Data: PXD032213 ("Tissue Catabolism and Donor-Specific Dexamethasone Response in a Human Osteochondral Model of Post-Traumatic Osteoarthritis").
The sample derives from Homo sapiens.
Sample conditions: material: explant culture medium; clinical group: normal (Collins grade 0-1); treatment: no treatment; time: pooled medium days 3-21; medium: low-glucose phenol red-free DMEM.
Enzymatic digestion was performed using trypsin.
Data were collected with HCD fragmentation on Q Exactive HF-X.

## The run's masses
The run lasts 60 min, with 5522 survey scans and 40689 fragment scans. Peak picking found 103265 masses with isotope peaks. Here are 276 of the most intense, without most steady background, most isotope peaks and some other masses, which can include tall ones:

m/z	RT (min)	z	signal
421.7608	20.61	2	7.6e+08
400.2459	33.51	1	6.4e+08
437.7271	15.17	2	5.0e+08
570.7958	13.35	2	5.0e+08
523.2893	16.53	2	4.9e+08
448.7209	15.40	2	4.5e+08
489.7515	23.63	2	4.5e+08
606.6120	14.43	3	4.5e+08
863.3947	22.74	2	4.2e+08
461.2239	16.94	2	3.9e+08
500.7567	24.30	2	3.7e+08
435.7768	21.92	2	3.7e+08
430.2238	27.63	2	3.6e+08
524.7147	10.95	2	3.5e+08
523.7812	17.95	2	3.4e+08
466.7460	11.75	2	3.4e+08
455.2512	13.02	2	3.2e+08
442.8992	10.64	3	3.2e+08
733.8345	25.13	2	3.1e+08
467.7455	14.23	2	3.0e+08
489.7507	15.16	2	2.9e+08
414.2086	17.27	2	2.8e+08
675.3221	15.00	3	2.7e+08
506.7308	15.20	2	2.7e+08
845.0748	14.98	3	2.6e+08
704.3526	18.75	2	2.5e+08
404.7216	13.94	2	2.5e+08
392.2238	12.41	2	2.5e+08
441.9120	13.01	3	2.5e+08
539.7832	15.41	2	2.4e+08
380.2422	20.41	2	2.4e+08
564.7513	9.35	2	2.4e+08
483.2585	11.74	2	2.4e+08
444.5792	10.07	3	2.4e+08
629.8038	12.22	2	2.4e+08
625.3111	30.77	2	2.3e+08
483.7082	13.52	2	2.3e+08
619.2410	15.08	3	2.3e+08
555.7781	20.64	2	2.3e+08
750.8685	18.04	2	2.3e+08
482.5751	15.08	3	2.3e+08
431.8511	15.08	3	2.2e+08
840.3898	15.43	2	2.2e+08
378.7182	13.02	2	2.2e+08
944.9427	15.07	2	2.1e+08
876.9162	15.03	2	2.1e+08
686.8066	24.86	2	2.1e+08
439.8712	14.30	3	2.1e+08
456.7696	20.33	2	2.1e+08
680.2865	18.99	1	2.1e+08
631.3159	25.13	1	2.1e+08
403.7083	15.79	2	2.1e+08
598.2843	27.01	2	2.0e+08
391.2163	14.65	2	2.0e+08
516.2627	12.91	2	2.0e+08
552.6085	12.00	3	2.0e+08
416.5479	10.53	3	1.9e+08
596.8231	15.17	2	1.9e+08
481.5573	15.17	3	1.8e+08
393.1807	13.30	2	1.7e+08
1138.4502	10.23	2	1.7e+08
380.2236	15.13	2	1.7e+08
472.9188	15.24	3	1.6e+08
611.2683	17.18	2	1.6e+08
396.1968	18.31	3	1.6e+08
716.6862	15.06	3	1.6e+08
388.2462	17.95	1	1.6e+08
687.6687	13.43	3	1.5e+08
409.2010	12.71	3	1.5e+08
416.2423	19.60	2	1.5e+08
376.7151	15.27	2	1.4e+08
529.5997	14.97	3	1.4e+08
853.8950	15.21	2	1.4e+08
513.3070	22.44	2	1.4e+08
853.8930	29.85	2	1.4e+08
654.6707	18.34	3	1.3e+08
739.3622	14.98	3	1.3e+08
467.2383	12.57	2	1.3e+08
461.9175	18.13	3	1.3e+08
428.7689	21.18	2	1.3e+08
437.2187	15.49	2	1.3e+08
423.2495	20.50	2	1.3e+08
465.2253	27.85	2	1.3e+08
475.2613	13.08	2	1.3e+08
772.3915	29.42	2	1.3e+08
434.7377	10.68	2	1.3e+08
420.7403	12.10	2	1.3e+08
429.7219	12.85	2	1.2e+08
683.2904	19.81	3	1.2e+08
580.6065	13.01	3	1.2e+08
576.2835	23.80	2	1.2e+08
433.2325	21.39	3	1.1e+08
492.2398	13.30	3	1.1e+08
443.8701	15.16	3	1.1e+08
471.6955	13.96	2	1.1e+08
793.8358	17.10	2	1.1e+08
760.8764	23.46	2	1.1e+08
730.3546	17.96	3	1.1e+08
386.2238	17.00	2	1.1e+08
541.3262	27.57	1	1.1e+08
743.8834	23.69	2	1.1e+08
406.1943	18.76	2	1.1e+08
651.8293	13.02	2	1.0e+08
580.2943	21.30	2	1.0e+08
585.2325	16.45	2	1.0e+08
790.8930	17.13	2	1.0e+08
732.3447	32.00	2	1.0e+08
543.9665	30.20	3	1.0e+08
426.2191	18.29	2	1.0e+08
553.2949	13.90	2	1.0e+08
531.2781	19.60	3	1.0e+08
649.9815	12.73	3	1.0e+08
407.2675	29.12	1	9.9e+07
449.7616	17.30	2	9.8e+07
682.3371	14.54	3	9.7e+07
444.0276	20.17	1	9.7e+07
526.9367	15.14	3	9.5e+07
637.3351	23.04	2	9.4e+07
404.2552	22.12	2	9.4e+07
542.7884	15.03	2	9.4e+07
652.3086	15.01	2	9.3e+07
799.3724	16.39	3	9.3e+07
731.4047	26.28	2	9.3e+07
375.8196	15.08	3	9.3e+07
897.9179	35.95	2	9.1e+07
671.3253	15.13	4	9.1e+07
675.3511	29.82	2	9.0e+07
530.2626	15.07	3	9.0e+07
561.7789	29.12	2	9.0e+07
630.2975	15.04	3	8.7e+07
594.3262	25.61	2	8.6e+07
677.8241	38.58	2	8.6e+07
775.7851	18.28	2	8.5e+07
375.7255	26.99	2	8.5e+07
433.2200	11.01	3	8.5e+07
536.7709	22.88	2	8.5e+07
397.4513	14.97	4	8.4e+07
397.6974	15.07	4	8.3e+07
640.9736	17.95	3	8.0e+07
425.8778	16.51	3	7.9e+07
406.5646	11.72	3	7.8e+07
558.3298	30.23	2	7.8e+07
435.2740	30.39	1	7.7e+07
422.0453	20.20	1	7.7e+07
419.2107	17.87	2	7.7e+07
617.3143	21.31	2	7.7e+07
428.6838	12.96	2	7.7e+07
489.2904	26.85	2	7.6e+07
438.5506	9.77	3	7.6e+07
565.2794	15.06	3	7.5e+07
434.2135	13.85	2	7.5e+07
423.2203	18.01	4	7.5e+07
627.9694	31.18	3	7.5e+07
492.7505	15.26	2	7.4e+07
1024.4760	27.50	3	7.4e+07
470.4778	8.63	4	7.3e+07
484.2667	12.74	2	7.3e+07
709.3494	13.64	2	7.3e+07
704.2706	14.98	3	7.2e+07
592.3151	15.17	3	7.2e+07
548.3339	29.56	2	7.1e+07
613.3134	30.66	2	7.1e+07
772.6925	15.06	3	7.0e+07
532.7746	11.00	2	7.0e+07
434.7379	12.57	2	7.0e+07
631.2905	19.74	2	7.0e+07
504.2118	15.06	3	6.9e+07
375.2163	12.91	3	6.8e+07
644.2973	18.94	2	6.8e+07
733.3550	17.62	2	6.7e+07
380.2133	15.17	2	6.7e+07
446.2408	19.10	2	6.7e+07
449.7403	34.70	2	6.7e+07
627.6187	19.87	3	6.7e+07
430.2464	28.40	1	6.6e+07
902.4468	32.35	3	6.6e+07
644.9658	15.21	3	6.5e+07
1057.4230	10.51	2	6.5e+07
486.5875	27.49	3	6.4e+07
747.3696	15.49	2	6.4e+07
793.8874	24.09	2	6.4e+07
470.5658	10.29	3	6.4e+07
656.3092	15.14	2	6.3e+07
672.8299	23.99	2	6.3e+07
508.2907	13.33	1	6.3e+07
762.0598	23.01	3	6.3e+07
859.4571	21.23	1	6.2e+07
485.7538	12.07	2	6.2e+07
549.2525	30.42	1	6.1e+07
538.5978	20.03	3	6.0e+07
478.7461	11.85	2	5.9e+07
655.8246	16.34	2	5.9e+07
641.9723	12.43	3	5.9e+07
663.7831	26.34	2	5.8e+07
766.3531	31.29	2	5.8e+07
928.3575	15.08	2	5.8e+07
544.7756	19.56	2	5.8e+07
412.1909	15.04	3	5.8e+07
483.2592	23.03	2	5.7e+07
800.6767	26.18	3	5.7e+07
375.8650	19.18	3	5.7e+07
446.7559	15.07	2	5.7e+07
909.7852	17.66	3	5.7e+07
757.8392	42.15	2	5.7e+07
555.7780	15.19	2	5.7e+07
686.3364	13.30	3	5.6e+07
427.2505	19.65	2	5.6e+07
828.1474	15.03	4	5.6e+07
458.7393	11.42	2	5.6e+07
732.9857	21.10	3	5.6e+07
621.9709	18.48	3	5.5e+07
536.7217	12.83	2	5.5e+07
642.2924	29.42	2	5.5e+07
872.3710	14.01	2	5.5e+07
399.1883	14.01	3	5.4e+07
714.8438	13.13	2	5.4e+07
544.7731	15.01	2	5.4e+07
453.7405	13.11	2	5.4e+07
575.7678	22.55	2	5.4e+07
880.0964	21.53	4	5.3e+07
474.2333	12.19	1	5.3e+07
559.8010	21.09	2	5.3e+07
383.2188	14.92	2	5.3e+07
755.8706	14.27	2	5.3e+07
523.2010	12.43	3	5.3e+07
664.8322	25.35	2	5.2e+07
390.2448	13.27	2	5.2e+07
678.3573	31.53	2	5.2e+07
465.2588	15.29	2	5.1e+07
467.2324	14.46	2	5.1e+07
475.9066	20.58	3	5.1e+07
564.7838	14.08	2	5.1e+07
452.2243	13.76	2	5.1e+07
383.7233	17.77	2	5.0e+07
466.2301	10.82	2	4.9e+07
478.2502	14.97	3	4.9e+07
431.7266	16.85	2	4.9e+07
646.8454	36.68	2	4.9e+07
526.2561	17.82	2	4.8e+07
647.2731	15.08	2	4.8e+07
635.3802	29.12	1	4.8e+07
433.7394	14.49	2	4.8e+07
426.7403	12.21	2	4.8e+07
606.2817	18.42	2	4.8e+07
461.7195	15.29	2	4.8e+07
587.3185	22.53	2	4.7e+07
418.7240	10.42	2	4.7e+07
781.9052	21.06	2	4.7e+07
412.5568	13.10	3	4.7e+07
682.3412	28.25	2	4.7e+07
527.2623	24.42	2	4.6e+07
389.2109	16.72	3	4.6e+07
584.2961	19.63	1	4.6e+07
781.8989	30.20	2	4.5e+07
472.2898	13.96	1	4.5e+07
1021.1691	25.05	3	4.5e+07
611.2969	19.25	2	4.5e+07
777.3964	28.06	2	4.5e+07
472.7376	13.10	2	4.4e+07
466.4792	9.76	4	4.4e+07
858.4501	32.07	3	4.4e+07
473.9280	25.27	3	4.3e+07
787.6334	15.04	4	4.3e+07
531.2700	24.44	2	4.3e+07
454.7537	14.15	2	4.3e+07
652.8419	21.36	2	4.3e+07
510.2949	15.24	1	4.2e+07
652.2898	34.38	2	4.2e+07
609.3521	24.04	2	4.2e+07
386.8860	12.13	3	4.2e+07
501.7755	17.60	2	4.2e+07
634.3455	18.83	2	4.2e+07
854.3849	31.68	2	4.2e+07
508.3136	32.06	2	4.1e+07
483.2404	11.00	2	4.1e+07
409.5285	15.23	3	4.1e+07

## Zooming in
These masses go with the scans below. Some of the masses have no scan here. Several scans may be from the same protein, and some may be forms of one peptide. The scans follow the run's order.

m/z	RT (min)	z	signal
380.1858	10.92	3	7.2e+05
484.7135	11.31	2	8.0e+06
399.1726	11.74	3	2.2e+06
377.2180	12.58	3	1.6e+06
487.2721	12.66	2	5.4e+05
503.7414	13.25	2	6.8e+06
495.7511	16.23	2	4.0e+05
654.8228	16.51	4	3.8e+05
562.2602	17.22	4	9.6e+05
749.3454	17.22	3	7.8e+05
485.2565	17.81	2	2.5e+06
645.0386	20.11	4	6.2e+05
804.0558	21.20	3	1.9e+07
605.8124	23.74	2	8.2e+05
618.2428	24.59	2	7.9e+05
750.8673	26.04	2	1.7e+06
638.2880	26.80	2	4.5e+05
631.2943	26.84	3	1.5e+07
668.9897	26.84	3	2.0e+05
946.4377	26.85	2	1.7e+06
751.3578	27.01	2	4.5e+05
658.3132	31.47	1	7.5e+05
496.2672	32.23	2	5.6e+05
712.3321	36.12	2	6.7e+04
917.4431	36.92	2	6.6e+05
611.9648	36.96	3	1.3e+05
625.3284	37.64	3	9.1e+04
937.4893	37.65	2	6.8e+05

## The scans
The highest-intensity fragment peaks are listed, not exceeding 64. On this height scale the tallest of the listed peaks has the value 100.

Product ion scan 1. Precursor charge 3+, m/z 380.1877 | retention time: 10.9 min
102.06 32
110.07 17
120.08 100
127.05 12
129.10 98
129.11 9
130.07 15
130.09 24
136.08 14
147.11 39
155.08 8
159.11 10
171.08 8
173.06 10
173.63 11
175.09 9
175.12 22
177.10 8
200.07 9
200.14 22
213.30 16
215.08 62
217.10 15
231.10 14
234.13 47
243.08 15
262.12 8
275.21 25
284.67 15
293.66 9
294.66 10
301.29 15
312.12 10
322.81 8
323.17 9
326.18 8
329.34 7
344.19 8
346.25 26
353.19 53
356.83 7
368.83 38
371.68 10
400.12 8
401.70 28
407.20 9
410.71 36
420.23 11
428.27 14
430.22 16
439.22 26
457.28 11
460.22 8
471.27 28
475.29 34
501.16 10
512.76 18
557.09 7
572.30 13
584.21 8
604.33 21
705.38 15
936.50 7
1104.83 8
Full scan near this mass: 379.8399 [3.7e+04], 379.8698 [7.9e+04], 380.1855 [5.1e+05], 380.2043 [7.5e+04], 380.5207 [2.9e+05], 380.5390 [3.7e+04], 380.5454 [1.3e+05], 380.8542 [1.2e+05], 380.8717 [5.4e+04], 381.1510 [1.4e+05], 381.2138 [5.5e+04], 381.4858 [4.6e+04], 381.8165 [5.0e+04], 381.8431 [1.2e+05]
Fragment ions:
y1	147.11
y2	275.21
y3	346.25
y3^2	173.63
y4	475.29
y5	604.33
y6	705.38
y6^2	353.19
y7^2	410.71
y8^2	439.22
b2	262.12
y1-H2O	129.10
y1-NH3	130.09
y4-H2O	457.28
y5-H2O^2	293.66
y6-H2O^2	344.19
y7-H2O^2	401.70
y8-H2O^2	430.22
a2	234.13
GD internal	173.06
AK internal	200.14
TE internal	231.10
imm E	102.06
imm F	120.08
Hits:
1) NFGDTEEAKK: near certain
Protein: Alpha-1-antitrypsin (SERPINA1, P01009)

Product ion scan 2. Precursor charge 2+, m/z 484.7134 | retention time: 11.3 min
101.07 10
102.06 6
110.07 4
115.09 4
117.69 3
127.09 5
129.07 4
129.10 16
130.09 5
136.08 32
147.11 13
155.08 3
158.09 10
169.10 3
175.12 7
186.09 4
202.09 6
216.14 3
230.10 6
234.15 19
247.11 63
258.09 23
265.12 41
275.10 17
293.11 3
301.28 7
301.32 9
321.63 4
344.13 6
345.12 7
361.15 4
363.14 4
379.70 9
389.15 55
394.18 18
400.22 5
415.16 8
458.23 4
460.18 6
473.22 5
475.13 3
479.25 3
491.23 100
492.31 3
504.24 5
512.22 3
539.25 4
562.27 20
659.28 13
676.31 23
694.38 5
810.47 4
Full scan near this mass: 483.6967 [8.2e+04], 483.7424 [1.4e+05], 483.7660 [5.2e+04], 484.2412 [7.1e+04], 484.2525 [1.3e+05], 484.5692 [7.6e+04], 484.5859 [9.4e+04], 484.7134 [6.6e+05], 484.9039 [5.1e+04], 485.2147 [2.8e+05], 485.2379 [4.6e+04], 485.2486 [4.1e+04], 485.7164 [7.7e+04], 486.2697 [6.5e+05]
Fragment ions:
y1	147.11
y2	234.15
y3	394.18
y4	491.23
y5	562.27
y6	676.31
b2	293.11
y1-H2O	129.10
y1-NH3	130.09
y2-H2O	216.14
y4-H2O	473.22
y6-NH3	659.28
b2-H2O	275.10
b3-H2O	389.15
b4-H2O	460.18
a1	102.06
a2	265.12
NA-CO internal	158.09
AP internal	169.10
NA internal	186.09
PC(+57.02)-CO internal	230.10
PC(+57.02) internal	258.09
PC(+57.02)S internal	345.12
imm Y	136.08
Hits:
1) EYNAPC(+57.02)SK: near certain
Protein: Alpha-2-macroglobulin (A2M, P01023)

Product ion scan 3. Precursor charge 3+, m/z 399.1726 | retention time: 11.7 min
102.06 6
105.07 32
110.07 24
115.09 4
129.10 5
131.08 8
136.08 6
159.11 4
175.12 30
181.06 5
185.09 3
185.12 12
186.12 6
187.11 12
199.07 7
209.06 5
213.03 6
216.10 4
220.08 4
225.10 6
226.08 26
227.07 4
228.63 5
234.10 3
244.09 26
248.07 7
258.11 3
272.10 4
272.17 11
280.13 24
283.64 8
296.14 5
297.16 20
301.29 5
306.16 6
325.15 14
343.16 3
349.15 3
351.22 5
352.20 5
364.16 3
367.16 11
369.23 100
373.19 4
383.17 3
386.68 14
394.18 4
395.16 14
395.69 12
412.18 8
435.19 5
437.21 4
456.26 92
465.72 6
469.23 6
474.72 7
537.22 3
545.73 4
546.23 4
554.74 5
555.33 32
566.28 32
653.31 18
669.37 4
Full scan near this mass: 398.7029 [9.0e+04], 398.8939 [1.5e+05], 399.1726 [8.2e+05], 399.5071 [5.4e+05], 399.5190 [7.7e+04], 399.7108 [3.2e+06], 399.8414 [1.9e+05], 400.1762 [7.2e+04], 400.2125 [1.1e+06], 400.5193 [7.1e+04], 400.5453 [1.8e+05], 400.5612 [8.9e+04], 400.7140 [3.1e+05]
Fragment ions:
y1	175.12
y2	306.16
y3	469.23
y4	566.28
y4^2	283.64
y5	653.31
y6^2	395.69
y8^2	474.72
y9^2	554.74
b2	248.07
b5^2	272.10
y6-H2O^2	386.68
y7-H2O^2	437.21
y8-H2O^2	465.72
y9-H2O^2	545.73
y9-NH3^2	546.23
a2	220.08
GTH internal	296.14
GTHS internal	383.17
imm H	110.07
imm Y	136.08
Hits:
1) SC(+57.02)GTHSPYMR: near certain
Protein: Autotaxin (ENPP2, Q13822)

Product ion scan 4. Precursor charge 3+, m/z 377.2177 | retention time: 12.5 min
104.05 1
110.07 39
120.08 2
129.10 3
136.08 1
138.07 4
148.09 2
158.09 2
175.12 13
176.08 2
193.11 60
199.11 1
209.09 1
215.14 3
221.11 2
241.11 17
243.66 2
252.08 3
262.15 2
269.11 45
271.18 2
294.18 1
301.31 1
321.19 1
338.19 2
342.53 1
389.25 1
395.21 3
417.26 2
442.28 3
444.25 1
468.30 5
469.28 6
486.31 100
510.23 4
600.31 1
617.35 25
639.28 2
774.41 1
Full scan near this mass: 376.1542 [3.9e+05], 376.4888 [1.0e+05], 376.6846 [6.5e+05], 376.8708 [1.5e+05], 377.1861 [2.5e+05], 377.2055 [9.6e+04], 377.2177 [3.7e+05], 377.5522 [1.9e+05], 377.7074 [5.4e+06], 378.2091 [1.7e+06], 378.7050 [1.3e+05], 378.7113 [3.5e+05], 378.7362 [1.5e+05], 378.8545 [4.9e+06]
Fragment ions:
y1	175.12
y3	417.26
y6	774.41
y7^2	444.25
y1-NH3	158.09
y5-H2O^2	321.19
Hits:
1) NKLDELNKR: very likely
Protein: Autotaxin (ENPP2, Q13822)

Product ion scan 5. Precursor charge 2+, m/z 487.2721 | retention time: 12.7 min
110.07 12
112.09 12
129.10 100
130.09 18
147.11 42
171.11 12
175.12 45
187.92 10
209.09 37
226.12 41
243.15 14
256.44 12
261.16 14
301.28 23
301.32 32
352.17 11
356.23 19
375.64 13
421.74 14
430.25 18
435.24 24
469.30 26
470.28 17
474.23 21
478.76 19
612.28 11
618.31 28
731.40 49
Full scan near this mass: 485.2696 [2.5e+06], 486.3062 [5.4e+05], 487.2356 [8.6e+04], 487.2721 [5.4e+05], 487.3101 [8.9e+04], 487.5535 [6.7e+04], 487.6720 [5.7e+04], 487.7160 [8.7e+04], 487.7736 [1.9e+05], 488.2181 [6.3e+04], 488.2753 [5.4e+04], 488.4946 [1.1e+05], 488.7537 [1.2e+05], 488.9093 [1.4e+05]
Fragment ions:
y1	147.11
y2	261.16
y5	618.31
y6	731.40
y7^2	430.25
b2	243.15
b3	356.23
y1-H2O	129.10
y1-NH3	130.09
y7-NH3^2	421.74
b2-NH3	226.12
parent-NH3^2	478.76
Hits:
1) NKLDELNK: very likely
Protein: Autotaxin (ENPP2, Q13822)

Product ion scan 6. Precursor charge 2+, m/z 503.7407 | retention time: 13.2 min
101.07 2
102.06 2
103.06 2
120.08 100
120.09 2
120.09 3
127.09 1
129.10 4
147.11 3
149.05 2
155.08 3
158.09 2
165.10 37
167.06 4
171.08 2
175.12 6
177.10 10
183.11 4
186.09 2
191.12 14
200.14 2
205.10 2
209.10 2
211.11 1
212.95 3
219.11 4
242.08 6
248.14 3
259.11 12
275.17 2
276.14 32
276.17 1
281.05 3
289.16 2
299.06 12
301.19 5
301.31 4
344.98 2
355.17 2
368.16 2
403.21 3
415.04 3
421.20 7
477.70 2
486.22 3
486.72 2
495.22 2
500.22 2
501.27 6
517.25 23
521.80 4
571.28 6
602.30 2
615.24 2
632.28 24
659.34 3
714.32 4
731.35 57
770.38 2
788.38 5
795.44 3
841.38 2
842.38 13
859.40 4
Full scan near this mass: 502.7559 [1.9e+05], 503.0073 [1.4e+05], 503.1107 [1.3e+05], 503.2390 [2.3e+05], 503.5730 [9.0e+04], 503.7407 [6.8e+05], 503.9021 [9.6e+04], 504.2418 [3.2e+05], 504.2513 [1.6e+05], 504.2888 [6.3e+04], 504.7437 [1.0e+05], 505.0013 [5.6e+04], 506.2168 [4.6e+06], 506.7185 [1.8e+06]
Fragment ions:
y1	175.12
y2	289.16
y3	403.21
y4	517.25
y5	632.28
y6	731.35
y7	859.40
b2	276.14
y1-NH3	158.09
y4-NH3	500.22
y6-NH3	714.32
y7-NH3	842.38
y7-H2O^2	421.20
b2-NH3	259.11
a2	248.14
imm Q	101.07
imm F	120.08
Hits:
1) FQVDNNNR: near certain
Protein: Alpha-2-macroglobulin (A2M, P01023)

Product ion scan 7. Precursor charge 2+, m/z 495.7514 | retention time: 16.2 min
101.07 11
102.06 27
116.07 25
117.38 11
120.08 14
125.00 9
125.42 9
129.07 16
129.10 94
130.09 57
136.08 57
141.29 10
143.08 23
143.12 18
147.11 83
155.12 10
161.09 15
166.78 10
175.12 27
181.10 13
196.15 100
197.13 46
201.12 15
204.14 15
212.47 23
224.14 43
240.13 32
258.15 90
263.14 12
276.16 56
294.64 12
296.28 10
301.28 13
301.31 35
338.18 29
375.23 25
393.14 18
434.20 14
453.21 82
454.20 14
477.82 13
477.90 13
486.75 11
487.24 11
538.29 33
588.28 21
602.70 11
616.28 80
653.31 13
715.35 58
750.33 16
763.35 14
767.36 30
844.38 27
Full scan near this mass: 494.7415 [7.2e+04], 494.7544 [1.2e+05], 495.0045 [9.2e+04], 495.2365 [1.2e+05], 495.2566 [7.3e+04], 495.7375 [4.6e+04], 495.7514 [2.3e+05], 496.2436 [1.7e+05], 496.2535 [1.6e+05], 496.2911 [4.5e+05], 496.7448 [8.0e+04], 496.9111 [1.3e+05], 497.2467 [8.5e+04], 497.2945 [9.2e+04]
Fragment ions: -
Hits: none found

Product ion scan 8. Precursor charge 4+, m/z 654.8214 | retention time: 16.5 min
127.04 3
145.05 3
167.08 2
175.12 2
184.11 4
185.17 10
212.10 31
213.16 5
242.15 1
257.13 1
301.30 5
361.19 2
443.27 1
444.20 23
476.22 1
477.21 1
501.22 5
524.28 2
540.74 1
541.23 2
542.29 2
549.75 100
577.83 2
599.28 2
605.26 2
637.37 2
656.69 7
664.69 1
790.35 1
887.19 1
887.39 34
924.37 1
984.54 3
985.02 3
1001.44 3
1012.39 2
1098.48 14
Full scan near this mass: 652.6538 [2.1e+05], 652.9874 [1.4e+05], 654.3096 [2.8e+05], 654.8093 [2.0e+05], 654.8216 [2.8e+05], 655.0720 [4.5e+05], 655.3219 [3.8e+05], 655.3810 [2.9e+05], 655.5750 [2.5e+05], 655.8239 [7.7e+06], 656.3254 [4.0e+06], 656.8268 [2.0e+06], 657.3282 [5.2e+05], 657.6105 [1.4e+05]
Fragment ions:
y8	887.39
y8^2	444.20
y9	1001.44
y9^2	501.22
y10	1098.48
y10^2	549.75
y10-H2O^2	540.74
y10-NH3^2	541.23
PN-CO internal	184.11
LV-CO internal	185.17
PN internal	212.10
LV internal	213.16
Hits:
1) GQVDLVDTM(+15.99)AFLVIPNSTRDDSGK, carrying a sodium ion in place of a proton (+21.982 Da) at an undetermined site: toss-up
Protein: Titin (TTN, Q8WZ42), if the peptide is right

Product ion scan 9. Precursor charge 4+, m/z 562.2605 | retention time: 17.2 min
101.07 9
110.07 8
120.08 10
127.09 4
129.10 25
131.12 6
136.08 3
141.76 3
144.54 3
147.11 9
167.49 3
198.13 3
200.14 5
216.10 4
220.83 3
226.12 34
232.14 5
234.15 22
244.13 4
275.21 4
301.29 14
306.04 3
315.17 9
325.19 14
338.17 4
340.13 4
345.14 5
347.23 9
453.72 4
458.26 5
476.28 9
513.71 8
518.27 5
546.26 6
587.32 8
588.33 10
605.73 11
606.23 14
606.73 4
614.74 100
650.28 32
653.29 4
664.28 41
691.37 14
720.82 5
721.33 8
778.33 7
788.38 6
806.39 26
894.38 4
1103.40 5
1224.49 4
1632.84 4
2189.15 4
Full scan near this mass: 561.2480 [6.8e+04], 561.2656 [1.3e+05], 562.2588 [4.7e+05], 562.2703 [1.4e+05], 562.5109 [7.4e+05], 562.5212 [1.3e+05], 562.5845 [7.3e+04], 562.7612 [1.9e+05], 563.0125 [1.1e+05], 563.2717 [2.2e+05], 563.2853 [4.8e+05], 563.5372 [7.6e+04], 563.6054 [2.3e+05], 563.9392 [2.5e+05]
Fragment ions:
y1	147.11
y2	234.15
y3	347.23
y4	476.28
y6	691.37
y7	806.39
b2	200.14
b3	315.17
b9^2	513.71
b11^2	614.74
b12^2	664.28
b13^2	720.82
b14^2	778.33
y1-H2O	129.10
y4-H2O	458.26
y7-H2O	788.38
b11-H2O^2	605.73
b11-NH3^2	606.23
SQ internal	216.10
HSD internal	340.13
imm Q	101.07
imm H	110.07
b13^2 13C	721.33
Hits:
1) KAN(+0.98)DESNEHSDVIDSQELSK: very likely
2) KANDESN(+0.98)EHSDVIDSQELSK: long shot
Protein: Osteopontin (SPP1, P10451)

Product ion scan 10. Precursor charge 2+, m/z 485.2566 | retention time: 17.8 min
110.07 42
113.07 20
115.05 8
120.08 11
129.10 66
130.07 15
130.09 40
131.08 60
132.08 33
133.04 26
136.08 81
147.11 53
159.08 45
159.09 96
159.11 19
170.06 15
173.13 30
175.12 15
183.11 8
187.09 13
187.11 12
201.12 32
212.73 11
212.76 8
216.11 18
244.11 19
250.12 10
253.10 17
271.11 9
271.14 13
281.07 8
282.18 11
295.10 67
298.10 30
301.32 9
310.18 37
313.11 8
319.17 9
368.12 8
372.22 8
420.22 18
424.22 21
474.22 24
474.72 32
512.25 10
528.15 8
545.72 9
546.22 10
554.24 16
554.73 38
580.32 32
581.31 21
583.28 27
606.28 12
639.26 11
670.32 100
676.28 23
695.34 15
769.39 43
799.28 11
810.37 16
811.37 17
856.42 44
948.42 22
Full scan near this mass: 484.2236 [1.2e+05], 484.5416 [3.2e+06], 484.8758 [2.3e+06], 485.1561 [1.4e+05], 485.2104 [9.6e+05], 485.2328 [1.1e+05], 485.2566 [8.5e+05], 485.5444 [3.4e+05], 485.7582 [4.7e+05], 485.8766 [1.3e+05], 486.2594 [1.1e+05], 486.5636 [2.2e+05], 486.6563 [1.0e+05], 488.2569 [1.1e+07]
Fragment ions:
y1	175.12
y3	319.17
y4	420.22
y5	583.28
y6	670.32
y7	769.39
y8	856.42
b2	201.12
b2-H2O	183.11
b3-H2O	282.18
a2	173.13
imm Y	136.08
Hits:
1) LSVSYTGSR: near certain
Protein: Alpha-2-macroglobulin (A2M, P01023)

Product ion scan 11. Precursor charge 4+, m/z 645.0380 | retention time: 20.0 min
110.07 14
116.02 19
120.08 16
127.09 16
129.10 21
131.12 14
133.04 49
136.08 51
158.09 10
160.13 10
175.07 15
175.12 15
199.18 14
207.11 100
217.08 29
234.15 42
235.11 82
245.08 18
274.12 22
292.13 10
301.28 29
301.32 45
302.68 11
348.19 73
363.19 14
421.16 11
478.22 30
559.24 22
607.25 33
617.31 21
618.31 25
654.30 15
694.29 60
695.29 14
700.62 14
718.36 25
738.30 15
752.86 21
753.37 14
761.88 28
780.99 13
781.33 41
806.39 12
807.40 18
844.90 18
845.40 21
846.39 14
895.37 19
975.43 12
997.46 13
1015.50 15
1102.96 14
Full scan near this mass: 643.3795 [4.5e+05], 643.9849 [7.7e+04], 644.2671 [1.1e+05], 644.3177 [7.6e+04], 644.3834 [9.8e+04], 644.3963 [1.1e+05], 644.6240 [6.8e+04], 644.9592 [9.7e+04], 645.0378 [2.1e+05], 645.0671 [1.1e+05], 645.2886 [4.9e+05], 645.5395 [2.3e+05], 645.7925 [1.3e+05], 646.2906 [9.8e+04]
Fragment ions:
y2	234.15
y3	363.19
y4	478.22
y5	607.25
y6	694.29
y7	781.33
y8	895.37
b2	235.11
b3	348.19
b12^2	718.36
b13^2	761.88
y1-H2O	129.10
b13-H2O^2	752.86
a2	207.11
SS internal	175.07
ES internal	217.08
ED internal	245.08
imm H	110.07
imm F	120.08
imm C(cam)	133.04
Hits:
1) SFILPHRPDNEESC(+57.02)NSSEDESK: near certain
Protein: Autotaxin (ENPP2, Q13822)

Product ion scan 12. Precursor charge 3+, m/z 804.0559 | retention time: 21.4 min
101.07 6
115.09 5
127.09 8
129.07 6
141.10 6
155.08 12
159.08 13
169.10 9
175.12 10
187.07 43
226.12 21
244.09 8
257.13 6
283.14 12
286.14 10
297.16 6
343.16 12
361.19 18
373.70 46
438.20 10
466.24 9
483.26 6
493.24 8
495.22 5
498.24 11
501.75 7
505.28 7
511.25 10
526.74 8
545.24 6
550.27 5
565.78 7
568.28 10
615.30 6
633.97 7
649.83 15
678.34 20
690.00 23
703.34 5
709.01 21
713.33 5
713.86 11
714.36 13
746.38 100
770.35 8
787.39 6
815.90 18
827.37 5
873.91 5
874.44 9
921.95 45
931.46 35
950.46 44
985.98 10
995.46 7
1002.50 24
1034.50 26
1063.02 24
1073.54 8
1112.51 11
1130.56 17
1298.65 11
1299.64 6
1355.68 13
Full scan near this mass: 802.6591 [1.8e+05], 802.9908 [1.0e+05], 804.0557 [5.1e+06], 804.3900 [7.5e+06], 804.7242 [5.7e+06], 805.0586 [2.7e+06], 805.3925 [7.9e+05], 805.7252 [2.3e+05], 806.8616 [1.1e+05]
Fragment ions: -
Hits: no reliable match

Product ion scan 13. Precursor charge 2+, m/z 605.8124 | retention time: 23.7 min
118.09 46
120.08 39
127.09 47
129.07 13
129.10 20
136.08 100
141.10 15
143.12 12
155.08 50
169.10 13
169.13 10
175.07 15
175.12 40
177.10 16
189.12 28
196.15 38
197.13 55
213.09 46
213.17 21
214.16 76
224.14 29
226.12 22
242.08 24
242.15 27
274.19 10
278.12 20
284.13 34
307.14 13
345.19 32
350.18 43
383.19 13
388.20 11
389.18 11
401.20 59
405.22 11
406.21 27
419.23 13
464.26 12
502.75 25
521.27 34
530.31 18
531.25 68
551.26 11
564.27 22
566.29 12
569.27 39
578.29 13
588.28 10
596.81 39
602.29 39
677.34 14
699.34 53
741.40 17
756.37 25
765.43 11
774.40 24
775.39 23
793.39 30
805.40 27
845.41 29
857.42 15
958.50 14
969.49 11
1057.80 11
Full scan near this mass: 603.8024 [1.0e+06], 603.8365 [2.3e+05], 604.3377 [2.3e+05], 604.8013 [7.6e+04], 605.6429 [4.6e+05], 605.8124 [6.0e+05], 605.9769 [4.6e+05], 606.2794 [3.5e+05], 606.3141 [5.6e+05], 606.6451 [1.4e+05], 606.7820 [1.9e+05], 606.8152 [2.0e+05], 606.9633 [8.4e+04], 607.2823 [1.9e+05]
Fragment ions:
y1	118.09
y2	189.12
y4	401.20
y5	564.27
b2	242.15
b3	405.22
y4-H2O	383.19
b2-H2O	224.14
b6-NH3	793.39
b8-H2O^2	502.75
a2	214.16
parent-H2O^2	596.81
PDA internal	284.13
YNK internal	406.21
YNKY internal	569.27
imm Y	136.08
Hits:
1) QLYNKYPDAV: near certain
Protein: Osteopontin (SPP1, P10451)

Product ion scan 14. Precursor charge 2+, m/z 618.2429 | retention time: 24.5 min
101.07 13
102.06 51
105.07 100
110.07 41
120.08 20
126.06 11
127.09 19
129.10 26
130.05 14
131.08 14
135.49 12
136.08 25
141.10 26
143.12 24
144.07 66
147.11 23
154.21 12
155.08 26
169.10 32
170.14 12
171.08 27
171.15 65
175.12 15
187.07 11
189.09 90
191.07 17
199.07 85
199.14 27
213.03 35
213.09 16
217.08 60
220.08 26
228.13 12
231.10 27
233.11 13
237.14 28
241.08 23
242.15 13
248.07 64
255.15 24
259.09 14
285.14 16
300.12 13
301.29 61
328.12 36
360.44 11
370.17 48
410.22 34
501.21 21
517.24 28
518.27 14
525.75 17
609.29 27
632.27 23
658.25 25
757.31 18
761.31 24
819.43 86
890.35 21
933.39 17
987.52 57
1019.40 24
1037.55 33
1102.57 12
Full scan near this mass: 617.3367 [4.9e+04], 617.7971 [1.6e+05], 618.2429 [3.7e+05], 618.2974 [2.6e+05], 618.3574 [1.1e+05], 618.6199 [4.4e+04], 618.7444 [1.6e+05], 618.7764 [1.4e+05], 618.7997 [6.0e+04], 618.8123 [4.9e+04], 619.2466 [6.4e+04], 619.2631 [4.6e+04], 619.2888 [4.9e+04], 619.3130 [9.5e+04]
Fragment ions:
y2	233.11
y3	370.17
y4	517.24
y5	632.27
y6	761.31
y7	890.35
y8	1019.40
b2	217.08
b2-H2O	199.07
b3-H2O	328.12
a2	189.09
imm E	102.06
imm H	110.07
imm F	120.08
Hits:
1) DTEEEDFHVD: near certain
Protein: Alpha-1-antitrypsin (SERPINA1, P01009)

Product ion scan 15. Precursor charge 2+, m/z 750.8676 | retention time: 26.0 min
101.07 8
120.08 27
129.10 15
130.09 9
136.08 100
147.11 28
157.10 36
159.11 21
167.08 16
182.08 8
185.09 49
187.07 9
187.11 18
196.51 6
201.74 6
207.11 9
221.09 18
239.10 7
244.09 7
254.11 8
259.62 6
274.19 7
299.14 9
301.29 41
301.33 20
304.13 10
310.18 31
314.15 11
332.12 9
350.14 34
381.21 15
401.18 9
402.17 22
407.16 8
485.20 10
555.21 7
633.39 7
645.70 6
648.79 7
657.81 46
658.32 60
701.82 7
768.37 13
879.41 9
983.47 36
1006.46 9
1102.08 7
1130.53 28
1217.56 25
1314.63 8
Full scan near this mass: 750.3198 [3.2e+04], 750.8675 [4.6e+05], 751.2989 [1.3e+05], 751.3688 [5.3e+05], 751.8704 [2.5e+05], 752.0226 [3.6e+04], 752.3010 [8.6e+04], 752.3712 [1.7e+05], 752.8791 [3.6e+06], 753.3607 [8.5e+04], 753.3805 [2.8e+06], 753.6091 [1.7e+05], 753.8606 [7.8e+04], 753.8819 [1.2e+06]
Fragment ions:
y1	147.11
y2	310.18
y3	381.21
y6	768.37
y8	983.47
y9	1130.53
y10	1217.56
y11	1314.63
y11^2	657.81
b2	187.11
y1-H2O	129.10
y1-NH3	130.09
y7-NH3	879.41
a2	159.11
SP-CO internal	157.10
SP-H2O internal	167.08
SP internal	185.09
imm Q	101.07
imm F	120.08
imm Y	136.08
y11^2 13C	658.32
Hits:
1) VSPSFSQNC(+57.02)LAYK: near certain
Protein: Autotaxin (ENPP2, Q13822)

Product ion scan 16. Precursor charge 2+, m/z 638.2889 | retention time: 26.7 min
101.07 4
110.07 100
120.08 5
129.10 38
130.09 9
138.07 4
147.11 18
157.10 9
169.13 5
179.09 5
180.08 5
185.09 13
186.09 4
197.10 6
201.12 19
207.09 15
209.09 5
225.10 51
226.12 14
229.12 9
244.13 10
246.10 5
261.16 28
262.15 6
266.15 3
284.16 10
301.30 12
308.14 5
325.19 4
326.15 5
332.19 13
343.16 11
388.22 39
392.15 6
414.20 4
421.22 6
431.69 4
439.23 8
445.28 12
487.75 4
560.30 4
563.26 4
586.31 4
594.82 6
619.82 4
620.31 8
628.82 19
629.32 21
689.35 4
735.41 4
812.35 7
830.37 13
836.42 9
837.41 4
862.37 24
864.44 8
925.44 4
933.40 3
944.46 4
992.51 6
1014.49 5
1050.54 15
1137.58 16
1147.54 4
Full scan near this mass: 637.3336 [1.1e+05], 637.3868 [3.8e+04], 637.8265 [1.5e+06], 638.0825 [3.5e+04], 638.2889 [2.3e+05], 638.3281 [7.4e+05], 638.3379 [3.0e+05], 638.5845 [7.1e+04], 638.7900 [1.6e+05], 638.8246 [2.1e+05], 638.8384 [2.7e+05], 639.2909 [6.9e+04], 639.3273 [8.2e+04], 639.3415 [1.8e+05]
Fragment ions:
y2	262.15
y4	563.26
y7	862.37
y7^2	431.69
y8	933.40
b2	229.12
b3	343.16
b4	414.20
a2	201.12
Hits:
1) DLNAPSDWDSR: toss-up
Protein: Osteopontin (SPP1, P10451), if the peptide is right

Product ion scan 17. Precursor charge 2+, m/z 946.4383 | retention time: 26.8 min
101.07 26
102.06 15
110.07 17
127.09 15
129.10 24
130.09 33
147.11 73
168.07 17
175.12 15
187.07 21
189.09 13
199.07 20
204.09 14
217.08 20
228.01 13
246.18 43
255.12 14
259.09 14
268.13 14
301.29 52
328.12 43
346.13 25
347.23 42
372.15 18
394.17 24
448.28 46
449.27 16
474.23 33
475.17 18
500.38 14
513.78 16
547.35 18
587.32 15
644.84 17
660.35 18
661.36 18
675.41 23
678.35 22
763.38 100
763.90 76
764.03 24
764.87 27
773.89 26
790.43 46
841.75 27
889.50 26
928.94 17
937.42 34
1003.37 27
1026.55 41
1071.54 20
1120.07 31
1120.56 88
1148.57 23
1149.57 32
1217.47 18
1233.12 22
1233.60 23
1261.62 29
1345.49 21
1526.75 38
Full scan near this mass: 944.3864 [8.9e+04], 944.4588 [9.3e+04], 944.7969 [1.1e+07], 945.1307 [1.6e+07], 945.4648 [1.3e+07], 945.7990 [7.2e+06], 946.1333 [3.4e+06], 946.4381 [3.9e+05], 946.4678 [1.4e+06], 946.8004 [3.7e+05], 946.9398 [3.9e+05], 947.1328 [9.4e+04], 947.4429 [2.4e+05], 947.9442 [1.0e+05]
Against scan 14, this peptide measures about 656.39 Da heavier. The peaks in common include scan 14's b2. Shifted by that mass: that scan's y2 to 889.50 (y8 here), y3 to 1026.55 (y9 here).
Fragment ions:
y1	147.11
y2	246.18
y3	347.23
y4	448.28
y5	547.35
y6	675.41
y7	790.43
y8	889.50
y9	1026.55
y9^2	513.78
y10^2	587.32
y11^2	644.84
y13^2	773.89
b2	217.08
b3	346.13
b4	475.17
b8	1003.37
b10	1217.47
y1-H2O	129.10
y1-NH3	130.09
y13-H2O^2	764.87
b2-H2O	199.07
b3-H2O	328.12
a2	189.09
parent-H2O^2	937.42
EE internal	259.09
imm Q	101.07
imm E	102.06
imm H	110.07
Hits:
1) DTEEEDFHVDQVTTVK: near certain
Protein: Alpha-1-antitrypsin (SERPINA1, P01009)

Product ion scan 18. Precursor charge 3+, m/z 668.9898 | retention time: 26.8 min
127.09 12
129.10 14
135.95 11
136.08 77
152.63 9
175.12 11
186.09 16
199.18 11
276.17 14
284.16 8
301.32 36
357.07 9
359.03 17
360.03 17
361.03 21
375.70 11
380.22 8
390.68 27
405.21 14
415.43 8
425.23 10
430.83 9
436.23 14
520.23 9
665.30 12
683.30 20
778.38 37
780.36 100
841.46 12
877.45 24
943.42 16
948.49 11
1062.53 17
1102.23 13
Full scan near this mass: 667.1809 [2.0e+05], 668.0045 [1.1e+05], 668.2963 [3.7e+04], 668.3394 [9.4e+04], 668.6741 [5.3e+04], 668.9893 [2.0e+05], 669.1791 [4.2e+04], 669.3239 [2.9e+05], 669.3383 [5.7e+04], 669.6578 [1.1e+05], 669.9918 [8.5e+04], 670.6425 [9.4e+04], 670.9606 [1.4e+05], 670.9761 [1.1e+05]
Fragment ions:
y1	175.12
y2	276.17
y3	405.21
y4	520.23
y5	683.30
y6	780.36
y6^2	390.68
y7	943.42
b2	186.09
b4	436.23
b7	665.30
b8	778.38
b9	877.45
b10	948.49
b11	1062.53
imm Y	136.08
Hits:
1) ANLHGGDLVANYPYDETR: near certain
Protein: Carboxypeptidase E (CPE, P16870)

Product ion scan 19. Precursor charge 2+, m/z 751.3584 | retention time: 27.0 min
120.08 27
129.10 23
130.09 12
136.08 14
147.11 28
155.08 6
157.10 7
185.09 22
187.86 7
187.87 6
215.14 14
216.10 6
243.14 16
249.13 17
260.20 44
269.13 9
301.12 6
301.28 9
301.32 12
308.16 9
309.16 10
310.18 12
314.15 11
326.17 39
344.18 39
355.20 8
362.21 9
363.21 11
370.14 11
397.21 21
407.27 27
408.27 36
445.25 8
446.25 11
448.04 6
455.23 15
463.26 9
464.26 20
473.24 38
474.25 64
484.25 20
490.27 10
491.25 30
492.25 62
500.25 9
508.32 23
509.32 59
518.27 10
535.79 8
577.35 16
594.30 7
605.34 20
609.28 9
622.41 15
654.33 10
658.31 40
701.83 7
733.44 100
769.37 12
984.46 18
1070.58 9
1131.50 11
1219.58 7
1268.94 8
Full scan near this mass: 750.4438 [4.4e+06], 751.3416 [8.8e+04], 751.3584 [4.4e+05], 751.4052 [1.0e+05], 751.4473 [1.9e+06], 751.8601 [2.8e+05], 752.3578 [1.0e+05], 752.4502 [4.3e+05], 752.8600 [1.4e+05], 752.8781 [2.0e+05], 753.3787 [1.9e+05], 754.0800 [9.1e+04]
Compared with scan 15, this peptide measures about 0.98 Da heavier. The peaks in common include that scan's y1 and y2. Shifted by that mass, divided by the ion's charge: scan 15's y6 to 769.37, y8 to 984.46, y9 to 1131.50, y11^2 to 658.31.
Fragment ions:
y1	147.11
y2	310.18
y5	654.33
y6	769.37
y8	984.46
y9	1131.50
y11^2	658.31
y12^2	701.83
b5	518.27
y1-H2O	129.10
y1-NH3	130.09
b5-H2O	500.25
a5	490.27
imm F	120.08
imm Y	136.08
Hits:
1) VSPSFSQN(+0.98)C(+57.02)LAYK: near certain
Protein: Autotaxin (ENPP2, Q13822)

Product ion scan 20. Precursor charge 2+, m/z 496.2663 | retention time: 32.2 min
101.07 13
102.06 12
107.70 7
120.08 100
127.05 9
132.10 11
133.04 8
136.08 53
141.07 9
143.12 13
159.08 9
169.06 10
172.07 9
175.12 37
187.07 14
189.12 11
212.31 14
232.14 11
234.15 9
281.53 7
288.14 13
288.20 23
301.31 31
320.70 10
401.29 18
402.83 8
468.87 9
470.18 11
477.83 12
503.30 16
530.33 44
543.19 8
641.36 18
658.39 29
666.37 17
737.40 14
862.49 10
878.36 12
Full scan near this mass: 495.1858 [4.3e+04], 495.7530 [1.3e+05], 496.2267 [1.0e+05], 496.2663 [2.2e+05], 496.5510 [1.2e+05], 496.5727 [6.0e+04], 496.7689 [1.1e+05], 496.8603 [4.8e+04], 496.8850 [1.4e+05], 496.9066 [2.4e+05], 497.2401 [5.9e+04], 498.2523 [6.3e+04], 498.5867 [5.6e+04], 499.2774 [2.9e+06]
Fragment ions:
y1	175.12
y2	288.20
y3	401.29
y4	530.33
y5	658.39
y7	862.49
b2	187.07
y5-NH3	641.36
y5-H2O^2	320.70
b2-H2O	169.06
a1	102.06
a2	159.08
imm Q	101.07
imm F	120.08
Hits:
1) EGFQELLR: near certain
Protein: Alpha-1-antitrypsin (SERPINA1, P01009)

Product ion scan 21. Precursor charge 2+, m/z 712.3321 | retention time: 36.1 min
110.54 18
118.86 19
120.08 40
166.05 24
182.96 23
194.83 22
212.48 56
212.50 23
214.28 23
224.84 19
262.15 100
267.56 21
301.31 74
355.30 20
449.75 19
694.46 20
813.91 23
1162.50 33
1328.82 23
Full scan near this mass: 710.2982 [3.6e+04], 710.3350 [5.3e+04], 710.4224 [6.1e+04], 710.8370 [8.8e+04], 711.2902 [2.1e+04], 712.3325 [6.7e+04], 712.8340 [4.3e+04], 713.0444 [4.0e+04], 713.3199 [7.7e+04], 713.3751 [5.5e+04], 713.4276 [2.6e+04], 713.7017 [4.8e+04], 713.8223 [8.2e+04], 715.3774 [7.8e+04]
Fragment ions: -
Hits: no peptide assigned

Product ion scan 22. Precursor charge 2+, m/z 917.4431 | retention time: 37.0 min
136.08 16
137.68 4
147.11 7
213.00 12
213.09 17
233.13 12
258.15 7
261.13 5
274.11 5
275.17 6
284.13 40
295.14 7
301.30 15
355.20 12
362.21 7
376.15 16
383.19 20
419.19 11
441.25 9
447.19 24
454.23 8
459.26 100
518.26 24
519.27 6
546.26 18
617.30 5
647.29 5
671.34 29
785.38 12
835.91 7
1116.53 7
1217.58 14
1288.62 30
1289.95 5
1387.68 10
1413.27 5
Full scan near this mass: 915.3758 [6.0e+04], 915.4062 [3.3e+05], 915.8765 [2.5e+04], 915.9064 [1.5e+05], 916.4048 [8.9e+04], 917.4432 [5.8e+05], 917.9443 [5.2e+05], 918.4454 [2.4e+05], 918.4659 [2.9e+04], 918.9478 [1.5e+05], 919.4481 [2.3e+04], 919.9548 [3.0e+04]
Fragment ions:
y1	147.11
y2	275.17
y3	362.21
y4	459.26
y6	671.34
y7	785.38
y9	1116.53
y10	1217.58
y11	1288.62
y12	1387.68
y15^2	835.91
b2	261.13
b3	376.15
b4	447.19
b5	546.26
b6	617.30
y2-NH3	258.15
y4-H2O	441.25
a2	233.13
a4	419.19
a5	518.26
PD internal	213.09
PDA internal	284.13
PDAV internal	383.19
PDAVA internal	454.23
imm Y	136.08
Hits:
1) YPDAVATW(+31.99)LNPDPSQK: very likely
Protein: Osteopontin (SPP1, P10451)

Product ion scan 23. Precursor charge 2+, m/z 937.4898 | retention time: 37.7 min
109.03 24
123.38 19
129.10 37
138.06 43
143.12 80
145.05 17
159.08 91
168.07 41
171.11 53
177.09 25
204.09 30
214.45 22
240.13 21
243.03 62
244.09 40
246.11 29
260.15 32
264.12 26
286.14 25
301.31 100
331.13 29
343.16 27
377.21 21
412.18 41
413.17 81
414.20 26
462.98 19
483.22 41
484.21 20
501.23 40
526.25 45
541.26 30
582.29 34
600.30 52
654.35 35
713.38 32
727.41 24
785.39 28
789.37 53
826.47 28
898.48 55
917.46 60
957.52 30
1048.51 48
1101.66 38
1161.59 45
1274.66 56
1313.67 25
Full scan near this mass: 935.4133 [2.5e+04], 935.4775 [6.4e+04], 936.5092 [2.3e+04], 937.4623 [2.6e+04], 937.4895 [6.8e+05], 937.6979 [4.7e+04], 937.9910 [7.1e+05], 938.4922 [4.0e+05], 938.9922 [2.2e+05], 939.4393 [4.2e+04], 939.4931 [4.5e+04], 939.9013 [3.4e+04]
Fragment ions:
y2	177.09
y3	264.12
y4	377.21
y8	789.37
y9	917.46
y10	1048.51
y11	1161.59
y12	1274.66
b2	171.11
b3	286.14
b4	414.20
b5	501.23
b6	600.30
b7	713.38
b8	826.47
b9	957.52
y2-H2O	159.08
y3-H2O	246.11
b5-H2O	483.22
b5-NH3	484.21
b6-H2O	582.29
a2	143.12
DQ internal	244.09
MK internal	260.15
DQS internal	331.13
VDQ internal	343.16
PDAE internal	413.17
PDAEL internal	526.25
Hits:
1) AVDQSVLLMKPDAELSAS: near certain
Protein: Alpha-2-macroglobulin (A2M, P01023)

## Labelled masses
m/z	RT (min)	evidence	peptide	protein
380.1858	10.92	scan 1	NFGDTEEAKK	SERPINA1
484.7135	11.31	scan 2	EYNAPC(+57.02)SK	A2M
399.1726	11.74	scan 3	SC(+57.02)GTHSPYMR	ENPP2
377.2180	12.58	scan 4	NKLDELNKR	ENPP2
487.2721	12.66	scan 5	NKLDELNK	ENPP2
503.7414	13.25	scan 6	FQVDNNNR	A2M
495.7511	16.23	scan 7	unknown	-
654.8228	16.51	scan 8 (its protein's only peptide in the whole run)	GQVDLVDTM(+15.99)AFLVIPNSTRDDSGK and a sodium ion in place of a proton (+21.982 Da), position not fixed by the fragments (only a guess)	TTN, if the peptide is right (rests on one peptide)
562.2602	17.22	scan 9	KAN(+0.98)DESNEHSDVIDSQELSK (site uncertain)	SPP1
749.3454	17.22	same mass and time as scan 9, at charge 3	KAN(+0.98)DESNEHSDVIDSQELSK (site uncertain)	SPP1
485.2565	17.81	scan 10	LSVSYTGSR	A2M
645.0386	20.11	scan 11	SFILPHRPDNEESC(+57.02)NSSEDESK	ENPP2
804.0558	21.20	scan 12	unknown	-
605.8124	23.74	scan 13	QLYNKYPDAV	SPP1
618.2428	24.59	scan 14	DTEEEDFHVD	SERPINA1
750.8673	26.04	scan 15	VSPSFSQNC(+57.02)LAYK	ENPP2
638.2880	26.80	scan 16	DLNAPSDWDSR (only a guess)	SPP1, if the peptide is right
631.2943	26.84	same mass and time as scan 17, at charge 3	DTEEEDFHVDQVTTVK	SERPINA1
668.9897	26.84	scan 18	ANLHGGDLVANYPYDETR	CPE
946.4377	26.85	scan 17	DTEEEDFHVDQVTTVK	SERPINA1
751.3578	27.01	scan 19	VSPSFSQN(+0.98)C(+57.02)LAYK	ENPP2
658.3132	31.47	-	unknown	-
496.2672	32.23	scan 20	EGFQELLR	SERPINA1
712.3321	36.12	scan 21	unknown	-
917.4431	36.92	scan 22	YPDAVATW(+31.99)LNPDPSQK	SPP1
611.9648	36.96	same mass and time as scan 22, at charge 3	YPDAVATW(+31.99)LNPDPSQK	SPP1
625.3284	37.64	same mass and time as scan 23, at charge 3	AVDQSVLLMKPDAELSAS	A2M
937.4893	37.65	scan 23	AVDQSVLLMKPDAELSAS	A2M

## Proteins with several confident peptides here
- Scans 1, 14, 17 and 20: 4 peptides of Alpha-1-antitrypsin (SERPINA1, P01009). These scans cover residues 118-125, 170-179 and 226-241 of its 418 residues.
- Scans 2, 6, 10 and 23: 4 peptides of Alpha-2-macroglobulin (A2M, P01023). These scans cover residues 599-616, 1290-1297, 1365-1373 and 1462-1469 of its 1474 residues.
- Scans 3, 4, 5, 11, 15 and 19: 5 peptides of Autotaxin (ENPP2, Q13822). These scans cover residues 194-203, 577-585, 659-671 and 793-814 of its 863 residues.
- Scans 9, 13 and 22: 3 peptides of Osteopontin (SPP1, P10451). These scans cover residues 31-51 and 249-268 of its 314 residues. Scan 16 may belong here too.